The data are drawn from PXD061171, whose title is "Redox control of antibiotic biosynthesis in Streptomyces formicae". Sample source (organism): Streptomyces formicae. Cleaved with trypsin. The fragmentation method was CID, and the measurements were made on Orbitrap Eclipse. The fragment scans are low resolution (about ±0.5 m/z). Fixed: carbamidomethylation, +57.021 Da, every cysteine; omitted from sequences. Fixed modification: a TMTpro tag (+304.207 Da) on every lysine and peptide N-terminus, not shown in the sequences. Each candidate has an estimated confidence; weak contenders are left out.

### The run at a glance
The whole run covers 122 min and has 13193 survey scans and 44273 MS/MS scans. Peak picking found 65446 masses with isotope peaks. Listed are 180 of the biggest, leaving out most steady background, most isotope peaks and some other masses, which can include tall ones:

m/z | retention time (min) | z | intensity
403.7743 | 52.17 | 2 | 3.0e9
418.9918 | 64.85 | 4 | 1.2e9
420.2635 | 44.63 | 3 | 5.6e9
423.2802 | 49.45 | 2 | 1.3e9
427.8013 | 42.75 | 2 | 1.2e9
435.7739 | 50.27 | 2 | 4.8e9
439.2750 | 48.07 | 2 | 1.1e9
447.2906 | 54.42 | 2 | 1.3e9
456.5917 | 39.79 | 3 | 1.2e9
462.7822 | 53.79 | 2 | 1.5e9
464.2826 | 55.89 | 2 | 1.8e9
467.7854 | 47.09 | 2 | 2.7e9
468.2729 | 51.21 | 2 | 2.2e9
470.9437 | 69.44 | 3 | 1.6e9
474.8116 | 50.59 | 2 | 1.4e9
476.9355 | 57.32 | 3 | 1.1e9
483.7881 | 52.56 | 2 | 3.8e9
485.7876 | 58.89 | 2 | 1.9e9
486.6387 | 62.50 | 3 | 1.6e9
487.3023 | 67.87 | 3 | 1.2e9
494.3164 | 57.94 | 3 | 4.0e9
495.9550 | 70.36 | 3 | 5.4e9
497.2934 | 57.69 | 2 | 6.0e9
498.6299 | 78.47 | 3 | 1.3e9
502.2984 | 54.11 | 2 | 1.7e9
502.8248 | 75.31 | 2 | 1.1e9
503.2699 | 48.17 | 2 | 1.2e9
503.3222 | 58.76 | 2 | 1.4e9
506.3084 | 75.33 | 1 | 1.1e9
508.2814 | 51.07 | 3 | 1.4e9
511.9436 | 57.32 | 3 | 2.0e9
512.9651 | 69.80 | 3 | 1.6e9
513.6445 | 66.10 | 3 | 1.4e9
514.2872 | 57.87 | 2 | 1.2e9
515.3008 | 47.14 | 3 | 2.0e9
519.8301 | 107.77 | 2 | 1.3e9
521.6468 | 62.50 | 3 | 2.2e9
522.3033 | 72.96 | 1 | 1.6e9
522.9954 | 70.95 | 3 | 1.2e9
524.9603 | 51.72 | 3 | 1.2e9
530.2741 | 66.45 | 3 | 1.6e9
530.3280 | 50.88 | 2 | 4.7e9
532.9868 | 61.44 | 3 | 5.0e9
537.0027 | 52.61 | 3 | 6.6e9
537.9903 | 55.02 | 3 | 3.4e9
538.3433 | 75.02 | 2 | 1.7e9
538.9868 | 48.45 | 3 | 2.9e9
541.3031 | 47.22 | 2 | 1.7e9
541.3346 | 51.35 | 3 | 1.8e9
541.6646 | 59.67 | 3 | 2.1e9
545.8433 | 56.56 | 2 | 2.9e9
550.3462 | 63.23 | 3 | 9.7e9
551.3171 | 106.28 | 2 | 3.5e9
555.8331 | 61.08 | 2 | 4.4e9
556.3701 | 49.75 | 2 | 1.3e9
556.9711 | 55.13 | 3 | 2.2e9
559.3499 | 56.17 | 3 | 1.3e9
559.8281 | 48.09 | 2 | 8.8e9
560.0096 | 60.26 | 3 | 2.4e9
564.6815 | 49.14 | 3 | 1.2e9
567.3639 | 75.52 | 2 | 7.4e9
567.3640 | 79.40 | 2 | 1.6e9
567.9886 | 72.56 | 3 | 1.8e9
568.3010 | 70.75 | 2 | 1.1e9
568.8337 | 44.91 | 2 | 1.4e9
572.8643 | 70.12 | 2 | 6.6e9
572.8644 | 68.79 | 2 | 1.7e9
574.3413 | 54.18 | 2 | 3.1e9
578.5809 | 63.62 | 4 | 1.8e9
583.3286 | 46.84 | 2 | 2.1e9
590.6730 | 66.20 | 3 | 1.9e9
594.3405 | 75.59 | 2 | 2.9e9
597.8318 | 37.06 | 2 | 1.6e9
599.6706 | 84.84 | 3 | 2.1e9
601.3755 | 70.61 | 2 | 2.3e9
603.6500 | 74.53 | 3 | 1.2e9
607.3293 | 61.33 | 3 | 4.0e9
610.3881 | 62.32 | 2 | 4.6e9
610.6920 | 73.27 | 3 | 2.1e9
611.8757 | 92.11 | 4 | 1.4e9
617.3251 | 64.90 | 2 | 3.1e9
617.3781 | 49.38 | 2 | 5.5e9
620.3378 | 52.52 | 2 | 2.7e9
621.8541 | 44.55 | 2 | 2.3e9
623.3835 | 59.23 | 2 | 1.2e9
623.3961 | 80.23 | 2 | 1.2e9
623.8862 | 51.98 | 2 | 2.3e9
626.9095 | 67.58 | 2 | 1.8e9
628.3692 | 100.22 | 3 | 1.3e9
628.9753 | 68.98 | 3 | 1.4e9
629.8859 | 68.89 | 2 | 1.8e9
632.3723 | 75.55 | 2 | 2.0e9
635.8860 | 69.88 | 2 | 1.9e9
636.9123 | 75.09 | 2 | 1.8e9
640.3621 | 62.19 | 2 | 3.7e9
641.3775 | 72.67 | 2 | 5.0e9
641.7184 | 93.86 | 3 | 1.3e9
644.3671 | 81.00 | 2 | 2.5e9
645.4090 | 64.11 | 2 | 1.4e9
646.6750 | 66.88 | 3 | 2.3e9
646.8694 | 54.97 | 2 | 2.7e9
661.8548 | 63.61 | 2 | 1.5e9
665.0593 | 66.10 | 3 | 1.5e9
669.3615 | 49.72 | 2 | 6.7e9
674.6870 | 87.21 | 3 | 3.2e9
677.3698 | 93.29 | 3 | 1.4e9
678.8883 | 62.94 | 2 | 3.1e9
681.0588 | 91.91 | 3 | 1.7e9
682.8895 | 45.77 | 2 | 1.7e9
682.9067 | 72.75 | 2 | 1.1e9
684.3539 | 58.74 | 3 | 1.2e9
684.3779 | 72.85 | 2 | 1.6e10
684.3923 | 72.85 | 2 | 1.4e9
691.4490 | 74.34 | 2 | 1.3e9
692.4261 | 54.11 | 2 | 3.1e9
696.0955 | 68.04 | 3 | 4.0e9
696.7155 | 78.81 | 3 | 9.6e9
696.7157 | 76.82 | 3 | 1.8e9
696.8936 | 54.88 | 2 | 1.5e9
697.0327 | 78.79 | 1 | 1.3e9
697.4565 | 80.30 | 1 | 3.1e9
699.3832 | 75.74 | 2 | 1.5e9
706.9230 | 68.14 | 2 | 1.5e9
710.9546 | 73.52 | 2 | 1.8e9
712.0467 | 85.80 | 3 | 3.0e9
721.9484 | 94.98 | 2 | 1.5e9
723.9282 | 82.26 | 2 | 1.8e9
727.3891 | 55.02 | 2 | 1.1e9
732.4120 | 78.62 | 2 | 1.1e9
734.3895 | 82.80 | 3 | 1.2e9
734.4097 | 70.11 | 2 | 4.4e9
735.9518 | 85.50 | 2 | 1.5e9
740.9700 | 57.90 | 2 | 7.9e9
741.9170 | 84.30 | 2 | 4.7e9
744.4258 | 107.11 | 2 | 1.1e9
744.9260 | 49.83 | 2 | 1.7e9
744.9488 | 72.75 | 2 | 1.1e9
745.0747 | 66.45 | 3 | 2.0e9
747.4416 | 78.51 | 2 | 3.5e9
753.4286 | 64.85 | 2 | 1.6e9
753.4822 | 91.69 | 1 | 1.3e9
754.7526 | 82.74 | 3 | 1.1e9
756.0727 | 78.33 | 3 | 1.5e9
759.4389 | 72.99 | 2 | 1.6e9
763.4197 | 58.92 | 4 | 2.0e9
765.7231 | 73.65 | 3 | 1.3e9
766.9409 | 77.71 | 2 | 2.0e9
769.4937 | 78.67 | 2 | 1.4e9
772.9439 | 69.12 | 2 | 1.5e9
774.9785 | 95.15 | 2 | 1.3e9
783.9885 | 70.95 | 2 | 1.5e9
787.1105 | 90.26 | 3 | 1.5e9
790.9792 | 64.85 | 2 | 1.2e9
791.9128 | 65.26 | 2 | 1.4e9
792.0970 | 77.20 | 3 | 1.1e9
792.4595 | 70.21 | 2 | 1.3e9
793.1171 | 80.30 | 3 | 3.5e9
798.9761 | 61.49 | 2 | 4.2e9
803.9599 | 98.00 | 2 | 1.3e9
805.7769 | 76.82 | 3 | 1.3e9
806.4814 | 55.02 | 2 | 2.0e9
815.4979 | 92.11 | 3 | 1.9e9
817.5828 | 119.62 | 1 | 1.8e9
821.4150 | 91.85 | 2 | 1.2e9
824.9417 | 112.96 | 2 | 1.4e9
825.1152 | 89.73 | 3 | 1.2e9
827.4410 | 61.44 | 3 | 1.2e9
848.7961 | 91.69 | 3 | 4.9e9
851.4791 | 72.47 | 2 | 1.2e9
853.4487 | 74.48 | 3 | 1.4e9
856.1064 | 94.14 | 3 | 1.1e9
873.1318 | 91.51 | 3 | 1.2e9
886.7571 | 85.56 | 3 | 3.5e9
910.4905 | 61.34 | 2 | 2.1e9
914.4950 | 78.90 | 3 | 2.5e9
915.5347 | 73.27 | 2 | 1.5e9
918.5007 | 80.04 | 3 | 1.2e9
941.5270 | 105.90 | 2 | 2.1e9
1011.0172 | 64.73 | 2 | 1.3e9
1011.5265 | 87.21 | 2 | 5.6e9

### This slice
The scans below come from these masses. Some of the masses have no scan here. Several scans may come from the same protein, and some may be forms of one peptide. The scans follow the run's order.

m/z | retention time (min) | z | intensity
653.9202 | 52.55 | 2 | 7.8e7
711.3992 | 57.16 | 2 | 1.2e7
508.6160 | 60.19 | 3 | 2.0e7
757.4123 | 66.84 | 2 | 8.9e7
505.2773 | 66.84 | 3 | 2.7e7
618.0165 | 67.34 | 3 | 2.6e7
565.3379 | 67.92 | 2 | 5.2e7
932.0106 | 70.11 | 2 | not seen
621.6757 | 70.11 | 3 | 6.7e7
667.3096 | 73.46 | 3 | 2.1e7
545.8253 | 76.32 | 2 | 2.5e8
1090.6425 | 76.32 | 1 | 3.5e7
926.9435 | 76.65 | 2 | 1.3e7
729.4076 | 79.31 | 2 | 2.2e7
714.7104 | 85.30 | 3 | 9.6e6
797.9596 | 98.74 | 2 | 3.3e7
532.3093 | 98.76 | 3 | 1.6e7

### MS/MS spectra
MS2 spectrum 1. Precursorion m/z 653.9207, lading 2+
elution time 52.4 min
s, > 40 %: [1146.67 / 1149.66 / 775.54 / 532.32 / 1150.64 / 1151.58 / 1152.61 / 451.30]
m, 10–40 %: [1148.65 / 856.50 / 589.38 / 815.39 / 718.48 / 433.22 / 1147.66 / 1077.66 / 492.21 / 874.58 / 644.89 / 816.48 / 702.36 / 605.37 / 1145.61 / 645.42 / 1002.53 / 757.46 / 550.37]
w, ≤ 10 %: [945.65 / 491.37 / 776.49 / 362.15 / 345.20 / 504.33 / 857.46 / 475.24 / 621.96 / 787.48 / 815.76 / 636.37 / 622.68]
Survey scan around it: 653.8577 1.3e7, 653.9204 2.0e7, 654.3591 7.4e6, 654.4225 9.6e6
Fragment ions:
- 451.30: y1 +K
- 550.37: y2 +V
- 718.48: y4 +PA
- 775.54: y5 +G
- 874.58: y6 +V
- 945.65: y7 +A
- 362.15: b1 +G
- 433.22: b2 +A
- 532.32: b3 +V
- 589.38: b4 +G
- 757.46: b6 +PA
- 856.50: b7 +V
- 504.33: a3
- 644.89: precursor-H2O^2
- 776.49: y5+i
Ranking:
1. GAVGPAVK (very high, 99%)

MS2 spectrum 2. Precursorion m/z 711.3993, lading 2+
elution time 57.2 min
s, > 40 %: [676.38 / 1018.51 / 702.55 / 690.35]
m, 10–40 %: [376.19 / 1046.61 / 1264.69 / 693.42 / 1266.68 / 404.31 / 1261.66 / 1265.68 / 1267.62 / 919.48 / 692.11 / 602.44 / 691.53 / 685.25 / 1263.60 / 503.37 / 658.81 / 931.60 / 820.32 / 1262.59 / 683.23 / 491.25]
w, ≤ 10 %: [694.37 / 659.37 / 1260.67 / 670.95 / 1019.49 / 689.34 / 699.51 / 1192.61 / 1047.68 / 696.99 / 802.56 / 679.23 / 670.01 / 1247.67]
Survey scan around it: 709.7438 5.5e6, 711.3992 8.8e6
Fragment ions:
- 376.19: y3 +NSR
- 491.25: y4 +D
- 820.32: y7 +TVE
- 919.48: y8 +V
- 1018.51: y9 +V
- 404.31: b1 +V
- 503.37: b2 +V
- 602.44: b3 +V
- 802.56: b5 +TV
- 931.60: b6 +E
- 1046.61: b7 +D
- 1247.67: b9 +NS
- 702.55: precursor-H2O^2
- 1019.49: y9+i
- 1047.68: b7+i
Ranking:
1. VVVTVEDNSR (very high, 99%)

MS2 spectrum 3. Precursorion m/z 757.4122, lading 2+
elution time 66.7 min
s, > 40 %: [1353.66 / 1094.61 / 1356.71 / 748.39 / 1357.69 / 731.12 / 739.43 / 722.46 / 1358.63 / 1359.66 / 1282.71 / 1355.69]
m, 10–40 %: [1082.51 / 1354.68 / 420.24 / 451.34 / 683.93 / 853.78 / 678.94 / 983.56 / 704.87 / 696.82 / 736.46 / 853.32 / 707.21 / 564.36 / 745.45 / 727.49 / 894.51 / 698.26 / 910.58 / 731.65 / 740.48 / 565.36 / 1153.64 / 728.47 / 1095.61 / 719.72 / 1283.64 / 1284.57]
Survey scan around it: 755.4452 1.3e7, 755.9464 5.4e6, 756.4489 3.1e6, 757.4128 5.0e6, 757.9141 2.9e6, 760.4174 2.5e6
Fragment ions:
- 894.51: y8
- 1094.61: y10 +TV
- 420.24: b1 +D
- 983.56: b6
- 1082.51: b7 +V
- 1153.64: b8 +A
- 1282.71: b9 +E
- 748.39: precursor-H2O^2
- 1095.61: y10+i
- 1283.64: b9+i
Ranking:
1. DTVSYLVAEGR (very high, 99%)

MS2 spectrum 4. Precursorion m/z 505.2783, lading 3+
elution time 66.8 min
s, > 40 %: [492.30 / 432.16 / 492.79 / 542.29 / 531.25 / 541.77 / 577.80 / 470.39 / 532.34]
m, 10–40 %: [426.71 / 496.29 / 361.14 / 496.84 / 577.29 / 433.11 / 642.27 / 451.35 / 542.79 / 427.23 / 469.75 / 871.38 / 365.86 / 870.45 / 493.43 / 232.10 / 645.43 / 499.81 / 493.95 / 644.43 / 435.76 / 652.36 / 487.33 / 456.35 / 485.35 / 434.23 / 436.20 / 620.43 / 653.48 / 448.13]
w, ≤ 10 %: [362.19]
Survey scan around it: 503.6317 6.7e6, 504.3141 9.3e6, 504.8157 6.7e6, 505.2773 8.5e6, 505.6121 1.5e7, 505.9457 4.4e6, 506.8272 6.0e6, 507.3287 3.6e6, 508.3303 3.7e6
Fragment ions:
- 232.10: y2 +GR
- 361.14: y3 +E
- 432.16: y4 +A
- 531.25: y5 +V
- 644.43: y6 +L
- 448.13: y8^2 +SY
- 620.43: b3 +DTV
- 870.45: b5 +SY
- 435.76: b5^2
- 492.30: b6^2 +L
- 542.29: b7^2 +V
- 577.80: b8^2 +A
- 642.27: b9^2 +E
- 426.71: b5-H2O^2
- 362.19: y3+i
- 433.11: y4+i
Ranking:
1. DTVSYLVAEGR (very high, 99%)

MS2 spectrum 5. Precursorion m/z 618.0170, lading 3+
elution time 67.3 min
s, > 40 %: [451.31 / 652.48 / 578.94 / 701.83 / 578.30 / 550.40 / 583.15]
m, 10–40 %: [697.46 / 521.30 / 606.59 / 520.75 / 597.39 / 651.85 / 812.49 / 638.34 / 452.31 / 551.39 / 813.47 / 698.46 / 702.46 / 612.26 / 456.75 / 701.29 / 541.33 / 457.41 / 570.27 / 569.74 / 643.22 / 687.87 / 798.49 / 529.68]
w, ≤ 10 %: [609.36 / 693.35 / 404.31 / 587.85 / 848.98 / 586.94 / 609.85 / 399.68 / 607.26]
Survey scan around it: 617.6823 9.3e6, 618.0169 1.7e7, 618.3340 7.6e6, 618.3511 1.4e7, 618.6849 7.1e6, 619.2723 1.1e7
Fragment ions:
- 451.31: y1 +K
- 550.40: y2 +V
- 697.46: y3 +F
- 812.49: y4 +D
- 404.31: b1 +V
- 541.33: b2 +H
- 798.49: b4 +AW
- 456.75: b5^2 +N
- 520.75: b6^2 +Q
- 578.30: b7^2 +D
- 651.85: b8^2 +F
- 701.83: b9^2 +V
- 452.31: y1+i
- 551.39: y2+i
- 698.46: y3+i
Ranking:
1. VHAWNQDFVK (very high, 99%)

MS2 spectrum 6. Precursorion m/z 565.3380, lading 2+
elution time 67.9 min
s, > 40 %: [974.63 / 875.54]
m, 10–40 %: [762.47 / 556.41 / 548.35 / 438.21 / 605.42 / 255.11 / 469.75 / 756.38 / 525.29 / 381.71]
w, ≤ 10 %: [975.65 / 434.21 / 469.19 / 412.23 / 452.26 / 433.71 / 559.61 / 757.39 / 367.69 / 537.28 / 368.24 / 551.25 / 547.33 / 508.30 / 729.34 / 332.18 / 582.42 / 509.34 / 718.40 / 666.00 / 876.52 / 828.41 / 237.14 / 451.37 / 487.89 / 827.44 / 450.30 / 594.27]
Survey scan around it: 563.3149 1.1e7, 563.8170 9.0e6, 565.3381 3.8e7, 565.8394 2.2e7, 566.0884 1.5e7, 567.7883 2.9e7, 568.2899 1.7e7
Fragment ions:
- 255.11: y2 +VH
- 368.24: y3 +I
- 452.26: b1 +F
- 509.34: b2 +G
- 762.47: b5 +GPV
- 875.54: b6 +I
- 974.63: b7 +V
- 237.14: y2-H2O
- 548.35: b3-H2O
- 556.41: precursor-H2O^2
- 876.52: b6+i
- 975.65: b7+i
Ranking:
1. FGGPVIVH (very high, 99%)

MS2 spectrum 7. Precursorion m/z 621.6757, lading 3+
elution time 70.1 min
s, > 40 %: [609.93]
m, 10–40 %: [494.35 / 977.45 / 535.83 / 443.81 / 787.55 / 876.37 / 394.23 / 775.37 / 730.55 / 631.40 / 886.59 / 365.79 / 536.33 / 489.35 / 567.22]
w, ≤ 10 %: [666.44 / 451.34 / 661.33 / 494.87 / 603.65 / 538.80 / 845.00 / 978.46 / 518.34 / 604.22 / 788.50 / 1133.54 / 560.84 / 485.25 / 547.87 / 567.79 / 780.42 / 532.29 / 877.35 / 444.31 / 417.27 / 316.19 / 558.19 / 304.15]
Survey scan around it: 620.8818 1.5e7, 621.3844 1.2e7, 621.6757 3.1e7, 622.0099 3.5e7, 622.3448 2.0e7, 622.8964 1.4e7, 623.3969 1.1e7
Fragment ions:
- 304.15: y2 +ER
- 417.27: y3 +L
- 532.29: y4 +D
- 661.33: y5 +E
- 775.37: y6 +N
- 876.37: y7 +T
- 977.45: y8 +T
- 489.35: y8^2
- 538.80: y9^2 +V
- 1133.54: y10 +G
- 567.22: y10^2
- 518.34: b2 +NV
- 631.40: b3 +L
- 730.55: b4 +V
- 365.79: b4^2
- 787.55: b5 +G
- 394.23: b5^2
- 886.59: b6 +V
- 443.81: b6^2
- 494.35: b7^2 +T
- 666.44: b10^2 +TNE
- 780.42: b12^2 +DL
- 845.00: b13^2 +E
- 485.25: b7-H2O^2
- 535.83: b8-H2O^2
- 788.50: b5+i
- 877.35: y7+i
- 978.46: y8+i
Ranking:
1. NVLVGVTTNEDLER (very high, 99%)

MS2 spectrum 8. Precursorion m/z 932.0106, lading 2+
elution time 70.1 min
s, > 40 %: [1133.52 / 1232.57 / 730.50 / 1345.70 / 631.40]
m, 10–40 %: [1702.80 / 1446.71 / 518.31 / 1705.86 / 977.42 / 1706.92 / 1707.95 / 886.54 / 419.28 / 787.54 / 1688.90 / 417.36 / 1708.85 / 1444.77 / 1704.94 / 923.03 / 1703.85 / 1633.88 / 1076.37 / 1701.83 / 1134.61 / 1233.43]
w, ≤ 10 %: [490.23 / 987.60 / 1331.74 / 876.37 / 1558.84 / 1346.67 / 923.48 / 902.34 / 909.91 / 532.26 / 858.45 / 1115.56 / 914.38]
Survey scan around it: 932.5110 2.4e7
Same neutral mass as scan 7, at another charge and at about the same time. Shared peaks include that scan's b4, b5, b6, y3, y4, y7, y8 and y10.
Fragment ions:
- 417.36: y3 +LER
- 532.26: y4 +D
- 876.37: y7 +TNE
- 977.42: y8 +T
- 1076.37: y9 +V
- 1133.52: y10 +G
- 1232.57: y11 +V
- 1345.70: y12 +L
- 1444.77: y13 +V
- 419.28: b1 +N
- 518.31: b2 +V
- 631.40: b3 +L
- 730.50: b4 +V
- 787.54: b5 +G
- 886.54: b6 +V
- 987.60: b7 +T
- 1331.74: b10 +TNE
- 1446.71: b11 +D
- 1688.90: b13 +LE
- 1115.56: y10-H2O
- 490.23: a2
- 923.03: precursor-H2O^2
- 1134.61: y10+i
- 1233.43: y11+i
- 1346.67: y12+i
Ranking:
1. NVLVGVTTNEDLER (very high, 99%)

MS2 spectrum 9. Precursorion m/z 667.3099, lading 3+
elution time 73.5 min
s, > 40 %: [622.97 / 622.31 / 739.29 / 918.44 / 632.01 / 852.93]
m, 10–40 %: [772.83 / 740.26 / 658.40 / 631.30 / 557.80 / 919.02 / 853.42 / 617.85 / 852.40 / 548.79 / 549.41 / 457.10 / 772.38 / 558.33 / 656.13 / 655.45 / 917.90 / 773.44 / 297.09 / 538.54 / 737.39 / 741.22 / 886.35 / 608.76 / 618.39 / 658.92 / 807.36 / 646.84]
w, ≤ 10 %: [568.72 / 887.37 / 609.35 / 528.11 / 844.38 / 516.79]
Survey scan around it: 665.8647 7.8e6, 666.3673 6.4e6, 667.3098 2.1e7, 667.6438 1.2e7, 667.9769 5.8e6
Fragment ions:
- 297.09: y2 +MM(ox)
- 457.10: y3 +C
- 528.11: y4 +A
- 739.29: y6 +PN
- 886.35: y7 +F
- 557.80: b7^2
- 631.30: b8^2 +F
- 772.83: b11^2 +PNA
- 852.40: b12^2 +C
- 918.44: b13^2 +M
- 548.79: b7-H2O^2
- 622.31: b8-H2O^2
- 844.38: b12-NH3^2
- 740.26: y6+i
- 887.37: y7+i
Ranking:
1. HVQWSATFPNACMM(ox) (high, 85%)
2. anything else (very low, 15%)

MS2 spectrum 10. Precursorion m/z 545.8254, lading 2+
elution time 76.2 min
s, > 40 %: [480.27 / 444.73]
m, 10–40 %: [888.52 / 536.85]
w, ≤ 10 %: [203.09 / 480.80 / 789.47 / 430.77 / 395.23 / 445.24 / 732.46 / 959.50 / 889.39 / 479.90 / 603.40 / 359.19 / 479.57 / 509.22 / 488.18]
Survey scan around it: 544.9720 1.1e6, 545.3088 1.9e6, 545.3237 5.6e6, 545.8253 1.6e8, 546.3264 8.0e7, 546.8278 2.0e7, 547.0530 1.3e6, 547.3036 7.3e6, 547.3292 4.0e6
Fragment ions:
- 203.09: y2 +AL
- 603.40: b4
- 732.46: b5 +E
- 789.47: b6 +G
- 888.52: b7 +V
- 959.50: b8 +A
- 536.85: precursor-H2O^2
- 889.39: b7+i
Ranking:
1. AGLGEGVAL (very high, 99%)

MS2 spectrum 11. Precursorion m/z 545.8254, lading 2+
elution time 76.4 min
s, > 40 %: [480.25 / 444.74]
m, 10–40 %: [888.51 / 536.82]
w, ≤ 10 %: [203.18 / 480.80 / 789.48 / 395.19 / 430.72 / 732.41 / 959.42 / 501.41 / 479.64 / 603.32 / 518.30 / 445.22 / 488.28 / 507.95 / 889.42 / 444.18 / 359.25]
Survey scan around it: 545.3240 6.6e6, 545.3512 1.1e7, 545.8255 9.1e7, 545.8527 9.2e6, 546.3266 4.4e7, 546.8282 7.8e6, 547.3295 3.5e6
The same precursor as scan 10 and at about the same time. The peaks in common include scan 10's b5, b6, b7 and y2.
Fragment ions:
- 203.18: y2 +AL
- 732.41: b5
- 789.48: b6 +G
- 888.51: b7 +V
- 536.82: precursor-H2O^2
- 889.42: b7+i
Ranking:
1. AGLGEGVAL (very high, 99%)

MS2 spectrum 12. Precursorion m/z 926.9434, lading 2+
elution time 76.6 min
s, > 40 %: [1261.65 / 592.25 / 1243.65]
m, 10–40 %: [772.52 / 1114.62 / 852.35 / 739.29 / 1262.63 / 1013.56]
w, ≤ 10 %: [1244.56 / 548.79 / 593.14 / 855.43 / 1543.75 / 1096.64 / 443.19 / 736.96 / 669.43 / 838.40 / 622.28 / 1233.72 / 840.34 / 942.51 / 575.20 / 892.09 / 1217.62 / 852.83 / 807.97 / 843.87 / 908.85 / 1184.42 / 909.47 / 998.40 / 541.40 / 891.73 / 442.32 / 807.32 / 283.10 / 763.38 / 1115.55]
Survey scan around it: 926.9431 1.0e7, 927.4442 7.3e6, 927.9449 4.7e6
Compared with scan 9, this peptide measures about 147.04 Da lighter. The peaks in common include that scan's b11^2 and b12^2. Moved by the same mass: scan 9's y6 to 592.25 (y5 here), y7 to 739.29 (y6 here).
Fragment ions:
- 592.25: y5
- 739.29: y6 +F
- 840.34: y7 +T
- 998.40: y9 +SA
- 1184.42: y10 +W
- 442.32: b1 +H
- 541.40: b2 +V
- 669.43: b3 +Q
- 855.43: b4 +W
- 942.51: b5 +S
- 1013.56: b6 +A
- 1114.62: b7 +T
- 1261.65: b8 +F
- 736.96: b10^2 +PN
- 1543.75: b11 +A
- 772.52: b11^2
- 852.35: b12^2 +C
- 575.20: y5-NH3
- 838.40: b4-NH3
- 1096.64: b7-H2O
- 548.79: b7-H2O^2
- 1243.65: b8-H2O
- 1233.72: a8
- 593.14: y5+i
- 1115.55: b7+i
- 1244.56: b8-H2O+i
- 1262.63: b8+i
Ranking:
1. HVQWSATFPNACM (very high, 99%)

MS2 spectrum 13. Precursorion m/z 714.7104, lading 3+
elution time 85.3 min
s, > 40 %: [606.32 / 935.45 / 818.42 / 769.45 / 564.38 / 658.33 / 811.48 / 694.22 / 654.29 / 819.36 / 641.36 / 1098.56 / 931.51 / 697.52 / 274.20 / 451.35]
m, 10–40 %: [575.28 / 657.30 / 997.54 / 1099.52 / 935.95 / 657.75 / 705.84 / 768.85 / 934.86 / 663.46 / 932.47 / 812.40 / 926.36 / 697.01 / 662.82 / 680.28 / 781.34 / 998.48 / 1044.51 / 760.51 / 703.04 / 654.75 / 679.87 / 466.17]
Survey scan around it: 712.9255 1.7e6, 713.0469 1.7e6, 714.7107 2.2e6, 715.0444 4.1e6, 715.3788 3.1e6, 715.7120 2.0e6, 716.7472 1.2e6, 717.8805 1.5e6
Fragment ions:
- 274.20: y2 +VR
- 575.28: y5 +TAE
- 811.48: y7 +VH
- 997.54: y8 +W
- 1098.56: y9 +T
- 662.82: y11^2 +LL
- 768.85: y13^2 +PD
- 818.42: b5
- 931.51: b6 +L
- 466.17: b6^2
- 1044.51: b7 +L
- 935.45: b14^2
- 564.38: b8-H2O^2
- 606.32: b3 or y10^2
- 812.40: y7+i
- 819.36: b5+i
- 932.47: b6+i
- 998.48: y8+i
- 1099.52: y9+i
Ranking:
1. ADDPDLLTWVHTAEVR (very high, 99%)

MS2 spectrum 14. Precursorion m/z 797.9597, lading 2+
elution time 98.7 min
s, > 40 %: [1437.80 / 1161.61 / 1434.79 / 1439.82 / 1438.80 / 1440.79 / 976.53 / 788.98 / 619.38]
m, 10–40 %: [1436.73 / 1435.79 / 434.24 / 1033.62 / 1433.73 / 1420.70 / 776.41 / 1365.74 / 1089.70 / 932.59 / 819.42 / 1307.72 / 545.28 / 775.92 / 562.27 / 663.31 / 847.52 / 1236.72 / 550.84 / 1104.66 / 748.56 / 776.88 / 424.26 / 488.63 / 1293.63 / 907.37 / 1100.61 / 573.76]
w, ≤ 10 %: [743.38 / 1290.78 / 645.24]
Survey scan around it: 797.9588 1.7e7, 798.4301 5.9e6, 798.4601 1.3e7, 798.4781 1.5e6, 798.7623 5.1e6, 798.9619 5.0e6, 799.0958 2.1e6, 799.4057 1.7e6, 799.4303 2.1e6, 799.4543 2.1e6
Fragment ions:
- 619.38: y5
- 819.42: y7 +AE
- 932.59: y8 +L
- 1033.62: y9 +T
- 1104.66: y10 +A
- 1161.61: y11 +G
- 434.24: b1 +E
- 562.27: b3 +GA
- 663.31: b4 +T
- 776.41: b5 +L
- 847.52: b6 +A
- 976.53: b7 +E
- 1089.70: b8 +L
- 1236.72: b9 +F
- 1307.72: b10 +A
- 1420.70: b11 +L
- 545.28: b3-NH3
- 645.24: b4-H2O
- 748.56: y6 or a5
- 788.98: precursor-H2O^2
Ranking:
1. EGATLAELFALR (very high, 99%)

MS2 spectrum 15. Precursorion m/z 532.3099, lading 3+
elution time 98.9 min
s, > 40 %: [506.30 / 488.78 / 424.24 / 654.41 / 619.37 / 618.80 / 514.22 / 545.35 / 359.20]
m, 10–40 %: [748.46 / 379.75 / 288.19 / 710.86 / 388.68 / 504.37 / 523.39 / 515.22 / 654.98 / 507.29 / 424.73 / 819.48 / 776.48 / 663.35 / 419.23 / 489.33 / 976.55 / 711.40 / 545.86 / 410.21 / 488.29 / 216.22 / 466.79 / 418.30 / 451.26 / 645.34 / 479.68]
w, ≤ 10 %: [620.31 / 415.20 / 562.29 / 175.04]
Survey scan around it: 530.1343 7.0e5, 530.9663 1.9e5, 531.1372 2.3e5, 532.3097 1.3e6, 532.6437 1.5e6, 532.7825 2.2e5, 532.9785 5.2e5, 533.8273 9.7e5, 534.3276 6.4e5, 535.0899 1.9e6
The same neutral mass as scan 14, at another charge and at about the same time. The peaks in common include scan 14's b3, b4, b5, b7, y5 and y7.
Fragment ions:
- 175.04: y1 +R
- 288.19: y2 +L
- 359.20: y3 +A
- 506.30: y4 +F
- 619.37: y5 +L
- 748.46: y6 +E
- 819.48: y7 +A
- 410.21: y7^2
- 466.79: y8^2 +L
- 562.29: b3 +EGA
- 663.35: b4 +T
- 776.48: b5 +L
- 424.24: b6^2 +A
- 976.55: b7 +E
- 488.78: b7^2
- 545.35: b8^2 +L
- 618.80: b9^2 +F
- 654.41: b10^2 +A
- 710.86: b11^2 +L
- 488.29: y4-H2O
- 415.20: b6-H2O^2
- 479.68: b7-H2O^2
- 645.34: b4-H2O or b10-H2O^2
- 507.29: y4+i
- 620.31: y5+i
Ranking:
1. EGATLAELFALR (very high, 99%)

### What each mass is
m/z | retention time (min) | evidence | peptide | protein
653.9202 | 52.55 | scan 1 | GAVGPAVK | dxs
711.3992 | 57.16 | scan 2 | VVVTVEDNSR | dxs
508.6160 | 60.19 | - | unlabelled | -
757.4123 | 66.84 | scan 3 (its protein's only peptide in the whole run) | DTVSYLVAEGR | Citramalate synthase (A0A291QG03) (rests on one peptide)
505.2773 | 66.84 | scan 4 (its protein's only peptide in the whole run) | DTVSYLVAEGR | Citramalate synthase (A0A291QG03) (rests on one peptide)
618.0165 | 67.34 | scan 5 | VHAWNQDFVK | Phospho-2-dehydro-3-deoxyheptonate aldolase (A0A291Q6K7)
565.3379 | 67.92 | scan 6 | FGGPVIVH | dxs
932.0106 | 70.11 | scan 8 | NVLVGVTTNEDLER | Putative ATPase (A0A291Q4D4)
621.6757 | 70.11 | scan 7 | NVLVGVTTNEDLER | Putative ATPase (A0A291Q4D4)
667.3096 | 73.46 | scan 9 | HVQWSATFPNACMM(ox) | sti
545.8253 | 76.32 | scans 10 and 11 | AGLGEGVAL | sti
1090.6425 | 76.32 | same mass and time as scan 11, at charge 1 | AGLGEGVAL | sti
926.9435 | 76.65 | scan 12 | HVQWSATFPNACM | sti
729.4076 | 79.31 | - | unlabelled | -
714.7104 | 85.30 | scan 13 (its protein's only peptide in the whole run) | ADDPDLLTWVHTAEVR | ER-bound oxygenase mpaB/mpaB'/Rubber oxygenase catalytic domain-containing protein (A0A291QLX1) (rests on one peptide)
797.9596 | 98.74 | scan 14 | EGATLAELFALR | Putative ATPase (A0A291Q4D4)
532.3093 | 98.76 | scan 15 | EGATLAELFALR | Putative ATPase (A0A291Q4D4)

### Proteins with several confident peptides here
- Scans 1, 2 and 6: 3 peptides of 1-deoxy-D-xylulose-5-phosphate synthase (dxs, A0A291QIA1). These scans cover residues 269-276, 475-482 and 553-562 of its 643 residues.
- Scans 7, 8, 14 and 15: 2 peptides of Putative ATPase (KY5_1602, A0A291Q4D4). These scans cover residues 293-306 and 344-355 of its 376 residues.
- Scans 9, 10, 11 and 12: 3 peptides of Probable subtilase-type protease inhibitor (sti, A0A291Q0S2). These scans cover residues 121-134 and 136-144 of its 146 residues.